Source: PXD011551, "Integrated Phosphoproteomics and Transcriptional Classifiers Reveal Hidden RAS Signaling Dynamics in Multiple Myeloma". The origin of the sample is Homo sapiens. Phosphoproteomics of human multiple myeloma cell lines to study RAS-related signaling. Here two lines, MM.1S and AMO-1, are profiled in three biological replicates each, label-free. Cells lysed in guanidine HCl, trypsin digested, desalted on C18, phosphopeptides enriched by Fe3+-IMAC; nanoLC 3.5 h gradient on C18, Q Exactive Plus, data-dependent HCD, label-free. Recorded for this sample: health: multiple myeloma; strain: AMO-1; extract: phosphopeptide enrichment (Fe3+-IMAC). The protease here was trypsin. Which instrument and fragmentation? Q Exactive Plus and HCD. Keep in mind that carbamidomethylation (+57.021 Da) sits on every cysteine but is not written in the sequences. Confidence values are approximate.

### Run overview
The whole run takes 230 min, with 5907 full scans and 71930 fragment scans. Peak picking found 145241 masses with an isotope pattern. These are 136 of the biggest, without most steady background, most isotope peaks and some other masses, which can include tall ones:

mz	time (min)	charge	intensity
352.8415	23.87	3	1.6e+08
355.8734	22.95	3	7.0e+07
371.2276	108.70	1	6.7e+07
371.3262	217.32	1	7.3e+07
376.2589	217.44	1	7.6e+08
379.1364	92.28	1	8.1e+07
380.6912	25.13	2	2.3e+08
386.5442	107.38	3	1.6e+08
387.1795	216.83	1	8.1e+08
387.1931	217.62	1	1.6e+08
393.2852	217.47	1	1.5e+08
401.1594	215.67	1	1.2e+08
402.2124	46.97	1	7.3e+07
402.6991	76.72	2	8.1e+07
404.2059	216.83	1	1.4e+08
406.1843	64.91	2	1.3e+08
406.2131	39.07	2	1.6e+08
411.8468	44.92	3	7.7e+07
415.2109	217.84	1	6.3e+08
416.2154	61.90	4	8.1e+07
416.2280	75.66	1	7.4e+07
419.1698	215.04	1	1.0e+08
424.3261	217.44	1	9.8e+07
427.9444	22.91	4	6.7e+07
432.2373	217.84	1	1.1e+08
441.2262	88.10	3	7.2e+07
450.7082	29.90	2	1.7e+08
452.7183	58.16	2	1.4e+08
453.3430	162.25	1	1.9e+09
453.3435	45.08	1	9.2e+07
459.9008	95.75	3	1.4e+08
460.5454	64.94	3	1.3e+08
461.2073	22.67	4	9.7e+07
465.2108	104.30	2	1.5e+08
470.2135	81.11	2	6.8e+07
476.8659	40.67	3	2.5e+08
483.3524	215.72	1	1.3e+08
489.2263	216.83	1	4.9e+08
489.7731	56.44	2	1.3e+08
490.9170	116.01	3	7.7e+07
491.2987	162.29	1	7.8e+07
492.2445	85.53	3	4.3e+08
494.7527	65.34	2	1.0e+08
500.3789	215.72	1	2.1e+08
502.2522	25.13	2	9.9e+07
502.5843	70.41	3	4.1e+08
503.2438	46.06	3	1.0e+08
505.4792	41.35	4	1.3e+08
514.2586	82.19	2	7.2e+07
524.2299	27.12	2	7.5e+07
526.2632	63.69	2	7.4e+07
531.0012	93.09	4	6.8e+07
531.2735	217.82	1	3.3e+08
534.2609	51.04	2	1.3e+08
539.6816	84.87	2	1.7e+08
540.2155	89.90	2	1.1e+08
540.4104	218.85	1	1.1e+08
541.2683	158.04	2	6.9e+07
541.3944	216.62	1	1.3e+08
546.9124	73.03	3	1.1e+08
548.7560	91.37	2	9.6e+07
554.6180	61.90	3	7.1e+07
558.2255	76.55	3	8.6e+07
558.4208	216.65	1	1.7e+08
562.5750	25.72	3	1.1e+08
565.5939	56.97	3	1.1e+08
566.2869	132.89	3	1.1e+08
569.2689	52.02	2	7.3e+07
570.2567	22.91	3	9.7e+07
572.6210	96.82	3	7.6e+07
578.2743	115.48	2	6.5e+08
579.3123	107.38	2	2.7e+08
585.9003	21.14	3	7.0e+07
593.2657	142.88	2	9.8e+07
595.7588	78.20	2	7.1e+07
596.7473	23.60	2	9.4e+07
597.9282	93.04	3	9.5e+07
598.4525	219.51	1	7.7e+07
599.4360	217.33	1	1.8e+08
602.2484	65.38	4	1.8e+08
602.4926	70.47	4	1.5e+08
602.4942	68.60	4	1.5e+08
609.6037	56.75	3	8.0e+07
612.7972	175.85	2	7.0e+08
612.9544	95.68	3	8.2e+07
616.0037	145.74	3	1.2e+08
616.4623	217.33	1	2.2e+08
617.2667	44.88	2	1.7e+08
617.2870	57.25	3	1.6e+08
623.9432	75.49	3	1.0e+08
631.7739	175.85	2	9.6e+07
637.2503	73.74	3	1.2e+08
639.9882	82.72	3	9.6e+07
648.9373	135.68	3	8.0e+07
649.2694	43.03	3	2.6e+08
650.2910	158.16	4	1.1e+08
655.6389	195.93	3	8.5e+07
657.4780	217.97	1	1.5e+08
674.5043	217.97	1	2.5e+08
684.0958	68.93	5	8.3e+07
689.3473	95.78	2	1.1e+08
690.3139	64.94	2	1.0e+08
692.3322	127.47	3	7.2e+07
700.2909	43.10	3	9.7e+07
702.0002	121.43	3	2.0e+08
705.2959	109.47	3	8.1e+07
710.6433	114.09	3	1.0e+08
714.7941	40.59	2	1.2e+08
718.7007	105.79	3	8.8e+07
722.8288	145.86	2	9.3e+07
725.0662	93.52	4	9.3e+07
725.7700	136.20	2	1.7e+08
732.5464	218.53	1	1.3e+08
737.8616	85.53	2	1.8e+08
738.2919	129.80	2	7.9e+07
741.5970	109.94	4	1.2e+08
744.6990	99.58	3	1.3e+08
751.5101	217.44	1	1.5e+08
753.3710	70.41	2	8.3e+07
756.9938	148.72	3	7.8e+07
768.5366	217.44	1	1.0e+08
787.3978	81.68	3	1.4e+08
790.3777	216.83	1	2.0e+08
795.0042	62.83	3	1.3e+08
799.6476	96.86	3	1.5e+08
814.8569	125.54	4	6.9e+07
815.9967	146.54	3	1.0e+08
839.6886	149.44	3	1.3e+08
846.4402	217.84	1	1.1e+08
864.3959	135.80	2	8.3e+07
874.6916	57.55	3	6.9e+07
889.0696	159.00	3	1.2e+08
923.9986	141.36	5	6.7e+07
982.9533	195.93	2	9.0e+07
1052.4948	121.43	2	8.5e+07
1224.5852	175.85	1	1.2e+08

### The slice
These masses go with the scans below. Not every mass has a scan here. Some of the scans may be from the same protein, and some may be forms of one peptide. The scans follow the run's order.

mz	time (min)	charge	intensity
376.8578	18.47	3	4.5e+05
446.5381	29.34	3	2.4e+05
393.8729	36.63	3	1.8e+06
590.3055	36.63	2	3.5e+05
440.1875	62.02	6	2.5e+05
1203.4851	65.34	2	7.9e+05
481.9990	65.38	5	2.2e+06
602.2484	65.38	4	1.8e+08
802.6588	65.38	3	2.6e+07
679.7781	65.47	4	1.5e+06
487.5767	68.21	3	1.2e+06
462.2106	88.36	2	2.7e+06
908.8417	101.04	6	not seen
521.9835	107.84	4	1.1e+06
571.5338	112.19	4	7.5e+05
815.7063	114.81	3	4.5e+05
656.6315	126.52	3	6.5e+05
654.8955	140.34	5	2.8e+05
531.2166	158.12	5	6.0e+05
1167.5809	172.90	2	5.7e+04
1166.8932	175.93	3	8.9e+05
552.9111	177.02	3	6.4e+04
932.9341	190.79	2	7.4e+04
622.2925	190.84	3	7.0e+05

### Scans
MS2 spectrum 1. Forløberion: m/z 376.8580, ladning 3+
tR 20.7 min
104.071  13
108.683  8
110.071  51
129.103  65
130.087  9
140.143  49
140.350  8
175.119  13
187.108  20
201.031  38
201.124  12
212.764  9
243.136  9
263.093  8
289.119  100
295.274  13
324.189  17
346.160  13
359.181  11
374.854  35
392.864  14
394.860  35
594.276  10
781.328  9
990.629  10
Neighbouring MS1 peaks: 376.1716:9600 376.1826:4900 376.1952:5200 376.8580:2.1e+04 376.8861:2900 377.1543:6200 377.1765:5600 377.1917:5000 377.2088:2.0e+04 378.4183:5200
Suggested sequence: unassigned

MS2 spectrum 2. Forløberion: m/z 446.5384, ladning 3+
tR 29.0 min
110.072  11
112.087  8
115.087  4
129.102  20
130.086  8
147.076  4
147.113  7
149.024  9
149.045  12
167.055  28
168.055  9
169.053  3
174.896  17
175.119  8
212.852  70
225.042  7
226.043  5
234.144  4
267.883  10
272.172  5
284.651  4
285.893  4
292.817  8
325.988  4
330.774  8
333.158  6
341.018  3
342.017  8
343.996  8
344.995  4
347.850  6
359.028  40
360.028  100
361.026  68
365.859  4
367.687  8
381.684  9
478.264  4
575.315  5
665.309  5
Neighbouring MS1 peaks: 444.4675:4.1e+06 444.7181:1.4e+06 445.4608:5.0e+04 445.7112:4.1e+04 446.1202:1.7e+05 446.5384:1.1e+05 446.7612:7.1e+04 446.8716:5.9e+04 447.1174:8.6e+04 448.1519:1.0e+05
Suggested sequence: SSQRHS(ph)PPFSK
P(correct): 65%
Could also be: S(ph)SQRHSPPFSK, 20%; SS(ph)QRHSPPFSK, 5%
Source protein: B-cell linker protein (BLNK, Q8WV28)
Explained peaks (top candidate):
110.072  imm. H
112.087  imm. R-NH3
129.102  y1-H2O
130.086  y1-NH3
147.076  a2
147.113  y1
234.144  y2
333.158  b6-H3PO4 2+
381.684  b7-H3PO4 2+
478.264  y4
575.315  y5
665.309  b6-H3PO4

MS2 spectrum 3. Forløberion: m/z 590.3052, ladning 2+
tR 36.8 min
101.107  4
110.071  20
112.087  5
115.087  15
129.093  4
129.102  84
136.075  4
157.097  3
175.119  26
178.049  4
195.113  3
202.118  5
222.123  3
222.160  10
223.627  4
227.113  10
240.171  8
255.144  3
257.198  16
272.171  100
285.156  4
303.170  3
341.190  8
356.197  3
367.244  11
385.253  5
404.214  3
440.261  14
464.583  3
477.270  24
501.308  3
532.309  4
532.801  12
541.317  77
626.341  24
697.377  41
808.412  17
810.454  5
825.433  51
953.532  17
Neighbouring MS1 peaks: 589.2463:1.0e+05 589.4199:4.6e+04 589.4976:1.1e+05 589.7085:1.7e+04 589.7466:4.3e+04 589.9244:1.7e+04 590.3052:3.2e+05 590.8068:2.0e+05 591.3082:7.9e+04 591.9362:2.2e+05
Suggested sequence: KKQAWVS(ph)PR
P(correct): 99%
Source protein: Junctional sarcoplasmic reticulum protein 1 (JSRP1, Q96MG2)
Explained peaks:
101.107  a1
112.087  imm. R-NH3
175.119  y1
240.171  b2-NH3
255.144  y2-NH3
257.198  b2
272.171  y2
341.190  y3-H3PO4
367.244  b3-H2O
385.253  b3
440.261  y4-H3PO4
477.270  y8-H3PO4 2+
541.317  precursor-H3PO4 2+
626.341  y5-H3PO4
697.377  y6-H3PO4
810.454  b7-H3PO4
825.433  y7-H3PO4
953.532  y8-H3PO4

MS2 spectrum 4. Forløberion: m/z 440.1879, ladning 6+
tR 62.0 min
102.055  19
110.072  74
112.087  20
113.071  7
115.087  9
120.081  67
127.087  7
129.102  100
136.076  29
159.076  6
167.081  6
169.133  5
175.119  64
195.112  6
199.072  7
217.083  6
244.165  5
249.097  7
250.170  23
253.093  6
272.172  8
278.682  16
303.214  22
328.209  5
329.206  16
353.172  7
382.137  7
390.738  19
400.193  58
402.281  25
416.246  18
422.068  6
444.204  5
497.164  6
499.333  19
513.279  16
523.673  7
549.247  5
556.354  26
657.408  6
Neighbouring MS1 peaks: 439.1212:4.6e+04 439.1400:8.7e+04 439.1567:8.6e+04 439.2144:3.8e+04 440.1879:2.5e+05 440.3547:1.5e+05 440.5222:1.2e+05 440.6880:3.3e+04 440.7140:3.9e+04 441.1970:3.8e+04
Suggested sequence: TKFAS(ph)DDEHDEHDEN(deam)GATGPVKR
P(correct): 80%
Source protein: Lupus La protein (SSB, P05455), if the peptide is right
Explained peaks:
102.055  imm. E
110.072  imm. H
112.087  imm. R-NH3
120.081  imm. F
159.076  TG internal
175.119  y1
250.170  y4 2+
253.093  HD internal
278.682  y5 2+
303.214  y2
329.206  y6 2+
382.137  DEH internal
402.281  y3
497.164  DDEH internal
499.333  y4
556.354  y5
657.408  y6

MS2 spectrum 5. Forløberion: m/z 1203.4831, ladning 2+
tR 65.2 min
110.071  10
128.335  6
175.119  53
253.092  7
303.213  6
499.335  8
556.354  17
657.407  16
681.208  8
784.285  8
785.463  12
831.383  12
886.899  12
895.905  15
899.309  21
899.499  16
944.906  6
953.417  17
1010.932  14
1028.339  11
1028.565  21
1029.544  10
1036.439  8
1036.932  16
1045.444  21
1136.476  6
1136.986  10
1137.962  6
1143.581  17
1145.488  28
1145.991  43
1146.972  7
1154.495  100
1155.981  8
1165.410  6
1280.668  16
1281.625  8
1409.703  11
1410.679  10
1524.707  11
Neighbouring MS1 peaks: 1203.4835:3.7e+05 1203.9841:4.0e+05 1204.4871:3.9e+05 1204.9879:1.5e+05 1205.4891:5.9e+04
Suggested sequence: FAS(ph)DDEHDEHDENGATGPVKR
P(correct): 99%
Source protein: Lupus La protein (SSB, P05455)
Explained peaks:
110.071  imm. H
175.119  y1
253.092  HD internal
303.213  y2
499.335  y4
556.354  y5
657.407  y6
784.285  b7-H3PO4
785.463  y8
831.383  y15 2+
886.899  y16-H2O 2+
895.905  y16 2+
899.309  b8-H3PO4
899.499  y9
944.906  y17-NH3 2+
953.417  y17 2+
1010.932  y18 2+
1045.444  y19-H3PO4 2+
1143.581  y11
1154.495  precursor-H3PO4 2+
1165.410  b10-H3PO4
1524.707  y14

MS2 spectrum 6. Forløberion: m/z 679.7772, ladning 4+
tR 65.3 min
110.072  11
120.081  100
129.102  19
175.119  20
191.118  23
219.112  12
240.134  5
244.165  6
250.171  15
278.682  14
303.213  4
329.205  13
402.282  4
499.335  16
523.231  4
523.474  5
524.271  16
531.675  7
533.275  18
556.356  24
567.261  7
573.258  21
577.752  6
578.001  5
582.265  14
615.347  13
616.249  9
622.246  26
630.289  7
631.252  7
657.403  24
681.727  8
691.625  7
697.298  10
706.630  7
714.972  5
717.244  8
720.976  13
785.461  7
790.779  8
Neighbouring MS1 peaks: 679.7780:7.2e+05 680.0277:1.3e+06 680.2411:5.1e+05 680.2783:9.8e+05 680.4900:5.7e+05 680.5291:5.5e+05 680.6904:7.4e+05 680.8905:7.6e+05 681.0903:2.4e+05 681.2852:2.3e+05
Suggested sequence: T(ph)KFAS(ph)DDEHDEHDENGATGPVKR via the M+1 peak
P(correct): 80%
Could also be: T(ph)KFAS(ph)DDEHDEHDEN(deam)GATGPVKR, 5%
Source protein: Lupus La protein (SSB, P05455)
Explained peaks (top candidate):
110.072  imm. H
120.081  imm. F
175.119  y1
191.118  FA-CO internal
219.112  FA internal
250.171  y4 2+
278.682  y5 2+
303.213  y2
329.205  y6 2+
402.282  y3
499.335  y4
556.356  y5
657.403  y6
785.461  y8

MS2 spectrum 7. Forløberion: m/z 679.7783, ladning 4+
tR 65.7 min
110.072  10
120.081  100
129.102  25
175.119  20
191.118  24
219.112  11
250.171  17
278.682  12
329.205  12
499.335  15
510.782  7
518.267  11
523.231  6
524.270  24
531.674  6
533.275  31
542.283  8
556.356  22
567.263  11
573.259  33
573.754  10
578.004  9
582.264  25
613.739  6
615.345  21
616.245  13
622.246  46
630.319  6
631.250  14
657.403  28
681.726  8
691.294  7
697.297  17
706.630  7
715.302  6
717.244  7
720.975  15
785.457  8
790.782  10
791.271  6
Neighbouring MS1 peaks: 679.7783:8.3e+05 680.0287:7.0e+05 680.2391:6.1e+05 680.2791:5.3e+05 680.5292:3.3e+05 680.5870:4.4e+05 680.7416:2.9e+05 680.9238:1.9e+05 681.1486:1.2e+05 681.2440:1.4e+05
Suggested sequence: T(ph)KFAS(ph)DDEHDEHDENGATGPVKR via the M+1 peak
P(correct): 55%
Could also be: T(ph)KFAS(ph)DDEHDEHDEN(deam)GATGPVKR, 5%
Source protein: Lupus La protein (SSB, P05455), if the peptide is right
Explained peaks (top candidate):
110.072  imm. H
120.081  imm. F
175.119  y1
250.171  y4 2+
278.682  y5 2+
329.205  y6 2+
499.335  y4
556.356  y5
657.403  y6
785.457  y8

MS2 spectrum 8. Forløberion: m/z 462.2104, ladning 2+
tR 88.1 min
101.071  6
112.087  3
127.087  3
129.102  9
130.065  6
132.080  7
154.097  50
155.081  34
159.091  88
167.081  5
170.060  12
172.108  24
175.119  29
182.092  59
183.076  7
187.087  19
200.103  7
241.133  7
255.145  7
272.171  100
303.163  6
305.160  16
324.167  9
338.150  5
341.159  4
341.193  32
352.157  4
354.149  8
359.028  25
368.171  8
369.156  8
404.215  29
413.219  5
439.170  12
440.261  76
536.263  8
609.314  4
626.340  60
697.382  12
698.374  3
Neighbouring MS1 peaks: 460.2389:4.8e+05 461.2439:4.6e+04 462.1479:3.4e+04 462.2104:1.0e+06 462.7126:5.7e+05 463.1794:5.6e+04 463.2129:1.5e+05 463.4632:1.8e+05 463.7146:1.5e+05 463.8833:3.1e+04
Suggested sequence: QAWVS(ph)PR
P(correct): 99%
Source protein: Junctional sarcoplasmic reticulum protein 1 (JSRP1, Q96MG2)
Explained peaks:
101.071  a1
112.087  imm. R-NH3
159.091  imm. W
172.108  a2
175.119  y1
182.092  b2-H2O
183.076  b2-NH3
200.103  b2
255.145  y2-NH3
272.171  y2
341.193  y3-H3PO4
354.149  y5-NH3 2+
368.171  b3-H2O
369.156  b3-NH3
413.219  precursor-H3PO4 2+
439.170  y3
440.261  y4-H3PO4
626.340  y5-H3PO4
697.382  y6-H3PO4

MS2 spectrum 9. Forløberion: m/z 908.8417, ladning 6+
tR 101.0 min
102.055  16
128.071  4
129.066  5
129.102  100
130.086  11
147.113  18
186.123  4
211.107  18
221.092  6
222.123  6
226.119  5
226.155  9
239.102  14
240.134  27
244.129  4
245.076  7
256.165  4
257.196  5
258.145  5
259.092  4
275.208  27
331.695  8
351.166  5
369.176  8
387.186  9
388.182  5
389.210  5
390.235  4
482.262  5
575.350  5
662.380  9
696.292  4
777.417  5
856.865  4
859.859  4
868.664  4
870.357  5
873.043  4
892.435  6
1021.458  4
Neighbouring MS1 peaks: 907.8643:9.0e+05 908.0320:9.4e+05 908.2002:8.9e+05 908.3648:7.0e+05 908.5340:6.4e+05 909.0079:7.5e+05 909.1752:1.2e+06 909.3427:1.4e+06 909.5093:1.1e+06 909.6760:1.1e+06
Suggested sequence: no confident match

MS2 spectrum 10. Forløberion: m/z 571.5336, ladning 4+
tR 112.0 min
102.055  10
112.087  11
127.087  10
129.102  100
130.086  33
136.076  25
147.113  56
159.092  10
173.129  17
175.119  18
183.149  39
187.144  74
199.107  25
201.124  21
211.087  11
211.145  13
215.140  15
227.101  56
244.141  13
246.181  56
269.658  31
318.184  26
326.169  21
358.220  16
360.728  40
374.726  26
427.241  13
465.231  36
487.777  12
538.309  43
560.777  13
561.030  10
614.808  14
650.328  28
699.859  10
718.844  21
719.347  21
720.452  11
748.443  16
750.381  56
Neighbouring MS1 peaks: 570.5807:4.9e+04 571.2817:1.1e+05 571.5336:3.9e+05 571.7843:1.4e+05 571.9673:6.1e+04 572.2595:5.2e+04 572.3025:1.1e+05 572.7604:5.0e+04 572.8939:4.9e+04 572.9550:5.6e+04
Suggested sequence: RSPS(ph)KPLPEVTDEYKNDVK via the M+1 peak
P(correct): 75%
Could also be: RS(ph)PSKPLPEVTDEYKNDVK via the M+1 peak, 10%
Source protein: Lupus La protein (SSB, P05455)
Explained peaks (top candidate):
102.055  imm. E
112.087  imm. R-NH3
129.102  y1-H2O
130.086  y1-NH3
136.076  imm. Y
147.113  y1
244.141  b2
246.181  y2
269.658  b5-H3PO4 2+
318.184  b6-H3PO4 2+
326.169  PEV internal
374.726  b7-H3PO4 2+
487.777  b9-H3PO4 2+
538.309  b5-H3PO4
718.844  y12 2+
719.347  y12 2+ 13C
748.443  b7-H3PO4

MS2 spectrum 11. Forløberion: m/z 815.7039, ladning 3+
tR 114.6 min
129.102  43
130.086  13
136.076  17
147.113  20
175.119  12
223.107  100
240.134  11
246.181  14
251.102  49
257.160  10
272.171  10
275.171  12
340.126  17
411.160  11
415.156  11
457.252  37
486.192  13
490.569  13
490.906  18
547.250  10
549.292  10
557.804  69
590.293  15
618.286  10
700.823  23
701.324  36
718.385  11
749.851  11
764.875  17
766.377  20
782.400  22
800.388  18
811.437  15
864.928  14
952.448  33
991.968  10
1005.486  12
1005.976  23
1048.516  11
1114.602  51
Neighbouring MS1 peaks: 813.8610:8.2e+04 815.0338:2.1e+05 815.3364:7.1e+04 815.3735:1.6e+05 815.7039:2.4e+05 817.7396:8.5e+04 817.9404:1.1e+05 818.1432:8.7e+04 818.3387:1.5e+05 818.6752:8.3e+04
Suggested sequence: SYLS(ph)GGAGAAGGGGADPGNKKWEQK via the M+2 peak
P(correct): 90%
Source protein: Transcriptional repressor protein YY1 (YY1, P25490)
Explained peaks:
129.102  y1-H2O
130.086  y1-NH3
136.076  imm. Y
147.113  y1
223.107  a2
251.102  b2
257.160  y2-H2O
275.171  y2
547.250  b6-H3PO4
549.292  y9-NH3 2+
557.804  y9 2+
590.293  y4
618.286  b7-H3PO4
718.385  y5
764.875  y15 2+
800.388  y16 2+
1114.602  y9

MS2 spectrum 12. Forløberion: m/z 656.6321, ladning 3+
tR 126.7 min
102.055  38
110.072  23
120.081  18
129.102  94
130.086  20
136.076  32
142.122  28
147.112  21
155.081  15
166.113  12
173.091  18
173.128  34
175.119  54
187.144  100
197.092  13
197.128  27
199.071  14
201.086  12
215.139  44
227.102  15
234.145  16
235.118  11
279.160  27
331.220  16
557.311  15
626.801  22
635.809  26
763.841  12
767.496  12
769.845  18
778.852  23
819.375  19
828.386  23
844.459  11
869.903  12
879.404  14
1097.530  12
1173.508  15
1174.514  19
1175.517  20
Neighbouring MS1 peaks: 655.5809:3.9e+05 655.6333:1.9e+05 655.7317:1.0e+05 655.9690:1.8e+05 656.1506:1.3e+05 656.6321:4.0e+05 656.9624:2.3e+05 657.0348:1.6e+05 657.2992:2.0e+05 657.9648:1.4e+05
Suggested sequence: ITVGNDHFCVST(ph)PERR
P(correct): 70%
Could also be: ITVGNDHFCVS(ph)TPERR, 15%
Source protein: Zinc finger protein 318 (ZNF318, Q5VUA4)
Explained peaks (top candidate):
102.055  imm. E
110.072  imm. H
120.081  imm. F
166.113  y2 2+
175.119  y1
187.144  a2
197.128  b2-H2O
215.139  b2
227.102  PE internal
279.160  y4 2+
331.220  y2
557.311  y4
635.809  y10-H3PO4 2+
778.852  y13-H3PO4 2+
828.386  y14-H3PO4 2+

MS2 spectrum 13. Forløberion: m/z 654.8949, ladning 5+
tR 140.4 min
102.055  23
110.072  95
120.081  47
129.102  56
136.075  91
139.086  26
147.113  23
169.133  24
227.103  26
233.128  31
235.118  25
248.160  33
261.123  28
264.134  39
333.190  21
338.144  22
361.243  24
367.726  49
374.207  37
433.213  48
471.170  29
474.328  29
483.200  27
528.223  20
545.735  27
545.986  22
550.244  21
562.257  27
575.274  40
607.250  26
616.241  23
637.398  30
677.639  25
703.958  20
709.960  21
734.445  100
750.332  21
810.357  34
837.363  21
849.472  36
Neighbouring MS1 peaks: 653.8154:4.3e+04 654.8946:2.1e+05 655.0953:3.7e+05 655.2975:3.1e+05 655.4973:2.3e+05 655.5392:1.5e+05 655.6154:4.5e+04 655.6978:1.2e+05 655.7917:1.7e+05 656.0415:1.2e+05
Suggested sequence: EAHHSNTHS(ph)PEVSHPHPPS(ph)PVDPYLLTK
P(correct): 40%
Could also be: EAHHS(ph)NTHSPEVSHPHPPS(ph)PVDPYLLTK, 10%; EAHHSNTHS(ph)PEVS(ph)HPHPPSPVDPYLLTK, 10%; EAHHS(ph)NTHS(ph)PEVSHPHPPSPVDPYLLTK, 10%
Source protein: Zinc finger protein 318 (ZNF318, Q5VUA4), if the peptide is right
Explained peaks (top candidate):
102.055  a1
110.072  imm. H
129.102  y1-H2O
136.075  imm. Y
147.113  y1
227.103  PE internal
233.128  PY-CO internal
235.118  HP internal
248.160  y2
261.123  PY internal
338.144  b3
361.243  y3
367.726  y6 2+
374.207  PYL internal
474.328  y4
637.398  y5
734.445  y6
849.472  y7

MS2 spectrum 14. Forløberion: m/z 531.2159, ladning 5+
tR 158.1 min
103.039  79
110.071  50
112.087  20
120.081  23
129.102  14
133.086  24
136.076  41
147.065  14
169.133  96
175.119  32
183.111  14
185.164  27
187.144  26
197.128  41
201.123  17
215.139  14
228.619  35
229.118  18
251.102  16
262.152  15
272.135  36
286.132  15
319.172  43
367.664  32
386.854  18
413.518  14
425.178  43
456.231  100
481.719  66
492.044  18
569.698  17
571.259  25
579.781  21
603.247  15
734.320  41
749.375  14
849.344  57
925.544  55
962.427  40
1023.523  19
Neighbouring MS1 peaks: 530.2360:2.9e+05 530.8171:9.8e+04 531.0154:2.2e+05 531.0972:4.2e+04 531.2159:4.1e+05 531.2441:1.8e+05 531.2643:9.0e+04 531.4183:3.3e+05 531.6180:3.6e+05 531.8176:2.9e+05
Suggested sequence: unassigned

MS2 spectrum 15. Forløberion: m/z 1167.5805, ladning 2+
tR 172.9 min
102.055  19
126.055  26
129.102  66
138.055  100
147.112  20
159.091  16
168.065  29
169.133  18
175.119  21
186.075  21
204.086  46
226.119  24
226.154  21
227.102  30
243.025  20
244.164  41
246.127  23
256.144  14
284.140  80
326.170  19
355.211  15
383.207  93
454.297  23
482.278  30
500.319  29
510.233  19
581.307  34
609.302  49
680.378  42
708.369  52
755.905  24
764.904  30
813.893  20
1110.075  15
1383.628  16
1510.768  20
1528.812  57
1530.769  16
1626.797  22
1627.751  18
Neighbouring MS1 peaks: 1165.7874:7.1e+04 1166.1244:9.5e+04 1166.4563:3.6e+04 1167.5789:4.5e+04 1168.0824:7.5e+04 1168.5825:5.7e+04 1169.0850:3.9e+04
Suggested sequence: VPEPWVPPSSAPREPSS(ph)PLPK
P(correct): 45%
Could also be: VPEPWVPPSSAPREPS(ph)SPLPK, 25%; VPEPWVPPSS(ph)APREPSSPLPK, 10%; VPEPWVPPS(ph)SAPREPSSPLPK, 5%
Source protein: Junctional sarcoplasmic reticulum protein 1 (JSRP1, Q96MG2)
Explained peaks (top candidate):
102.055  imm. E
129.102  y1-H2O
147.112  y1
159.091  imm. W
169.133  a2
226.154  y2-H2O
244.164  y2
326.170  b3
383.207  PWV internal
454.297  y4
510.233  PEPW internal
581.307  a5
609.302  b5
680.378  a6
708.369  b6
764.904  y15-H3PO4 2+
813.893  y15 2+
1528.812  y15-H3PO4

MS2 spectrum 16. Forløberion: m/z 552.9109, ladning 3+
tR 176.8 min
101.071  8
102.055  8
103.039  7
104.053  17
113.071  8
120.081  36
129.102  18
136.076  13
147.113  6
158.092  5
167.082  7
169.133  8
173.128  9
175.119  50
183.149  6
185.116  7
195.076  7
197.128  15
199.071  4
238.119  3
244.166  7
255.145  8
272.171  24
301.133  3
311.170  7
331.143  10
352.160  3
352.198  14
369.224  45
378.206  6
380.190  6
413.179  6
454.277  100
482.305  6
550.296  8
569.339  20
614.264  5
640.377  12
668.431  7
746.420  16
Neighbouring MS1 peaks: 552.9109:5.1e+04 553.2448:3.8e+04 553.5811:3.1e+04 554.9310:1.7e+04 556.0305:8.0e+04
Suggested sequence: SS(ph)SLQGMDMASLPPR
P(correct): 30%
Could also be: SSS(ph)LQGMDMASLPPR, 30%; S(ph)SSLQGMDMASLPPR, 25%
Source protein: pre-mRNA 3' end processing protein WDR33 (WDR33, Q9C0J8)
Explained peaks (top candidate):
101.071  imm. Q
104.053  imm. M
158.092  y1-NH3
175.119  y1
185.116  y3 2+
255.145  y2-NH3
272.171  y2
352.198  y3-NH3
369.224  y3
482.305  y4
569.339  y5
640.377  y6

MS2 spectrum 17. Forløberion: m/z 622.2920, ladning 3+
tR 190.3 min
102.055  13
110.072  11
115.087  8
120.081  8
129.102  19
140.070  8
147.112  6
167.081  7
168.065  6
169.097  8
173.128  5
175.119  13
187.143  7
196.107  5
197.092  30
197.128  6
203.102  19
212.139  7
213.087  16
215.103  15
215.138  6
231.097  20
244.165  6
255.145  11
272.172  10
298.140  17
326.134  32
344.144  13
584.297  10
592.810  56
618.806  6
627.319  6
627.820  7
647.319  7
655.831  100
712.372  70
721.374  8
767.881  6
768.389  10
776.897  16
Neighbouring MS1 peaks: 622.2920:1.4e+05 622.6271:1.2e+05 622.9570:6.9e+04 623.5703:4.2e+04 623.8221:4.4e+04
Suggested sequence: (ac)-ATEIGS(ph)PPRFFHMPR
P(correct): 99%
Source protein: pre-mRNA 3' end processing protein WDR33 (WDR33, Q9C0J8)
Explained peaks:
102.055  imm. E
110.072  imm. H
120.081  imm. F
175.119  y1
197.092  b2-H2O
203.102  TE-CO internal
213.087  TE-H2O internal
215.103  b2
231.097  TE internal
255.145  y2-NH3
272.172  y2
326.134  b3-H2O
344.144  b3
584.297  y9-NH3 2+
592.810  y9 2+
627.319  y10-H3PO4 2+
627.820  y10-H3PO4 2+ 13C
655.831  y11-H3PO4 2+
712.372  y12-H3PO4 2+
776.897  y13-H3PO4 2+

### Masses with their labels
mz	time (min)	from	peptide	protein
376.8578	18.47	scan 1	unknown	-
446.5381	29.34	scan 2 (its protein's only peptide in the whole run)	SSQRHS(ph)PPFSK (site uncertain)	BLNK (rests on one peptide)
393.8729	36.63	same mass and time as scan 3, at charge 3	KKQAWVS(ph)PR	JSRP1
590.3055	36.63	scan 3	KKQAWVS(ph)PR	JSRP1
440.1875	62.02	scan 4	TKFAS(ph)DDEHDEHDEN(deam)GATGPVKR (uncertain)	SSB, if the peptide is right
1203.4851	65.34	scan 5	FAS(ph)DDEHDEHDENGATGPVKR	SSB
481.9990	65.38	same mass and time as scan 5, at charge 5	FAS(ph)DDEHDEHDENGATGPVKR	SSB
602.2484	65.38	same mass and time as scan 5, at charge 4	FAS(ph)DDEHDEHDENGATGPVKR	SSB
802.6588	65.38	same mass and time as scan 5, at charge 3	FAS(ph)DDEHDEHDENGATGPVKR	SSB
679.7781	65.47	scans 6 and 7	T(ph)KFAS(ph)DDEHDEHDENGATGPVKR via the M+1 peak (uncertain)	SSB
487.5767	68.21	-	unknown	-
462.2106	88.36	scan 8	QAWVS(ph)PR	JSRP1
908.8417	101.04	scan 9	unknown	-
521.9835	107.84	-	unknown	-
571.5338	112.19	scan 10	RSPS(ph)KPLPEVTDEYKNDVK via the M+1 peak (site uncertain)	SSB
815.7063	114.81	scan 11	SYLS(ph)GGAGAAGGGGADPGNKKWEQK via the M+2 peak	YY1
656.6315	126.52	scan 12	ITVGNDHFCVST(ph)PERR (site uncertain)	ZNF318
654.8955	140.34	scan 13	EAHHSNTHS(ph)PEVSHPHPPS(ph)PVDPYLLTK (only a guess)	ZNF318, if the peptide is right
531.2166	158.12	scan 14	unknown	-
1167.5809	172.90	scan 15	VPEPWVPPSSAPREPSS(ph)PLPK (site uncertain)	JSRP1
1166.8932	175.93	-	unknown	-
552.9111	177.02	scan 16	SS(ph)SLQGMDMASLPPR (site uncertain)	WDR33
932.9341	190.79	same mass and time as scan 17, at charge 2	(ac)-ATEIGS(ph)PPRFFHMPR	WDR33
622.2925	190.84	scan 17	(ac)-ATEIGS(ph)PPRFFHMPR	WDR33

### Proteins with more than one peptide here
- Scans 3, 8 and 15: 3 peptides of Junctional sarcoplasmic reticulum protein 1 (JSRP1, Q96MG2). These scans cover residues 158-178 and 302-310 of its 331 residues.
- Scans 5, 6 and 10: 3 peptides of Lupus La protein (SSB, P05455). These scans cover residues 91-109 and 362-384 of its 408 residues. Scans 4 and 7 may belong here too.
- Scans 16 and 17: 2 peptides of pre-mRNA 3' end processing protein WDR33 (WDR33, Q9C0J8). These scans cover residues 2-16 and 1217-1231 of its 1336 residues.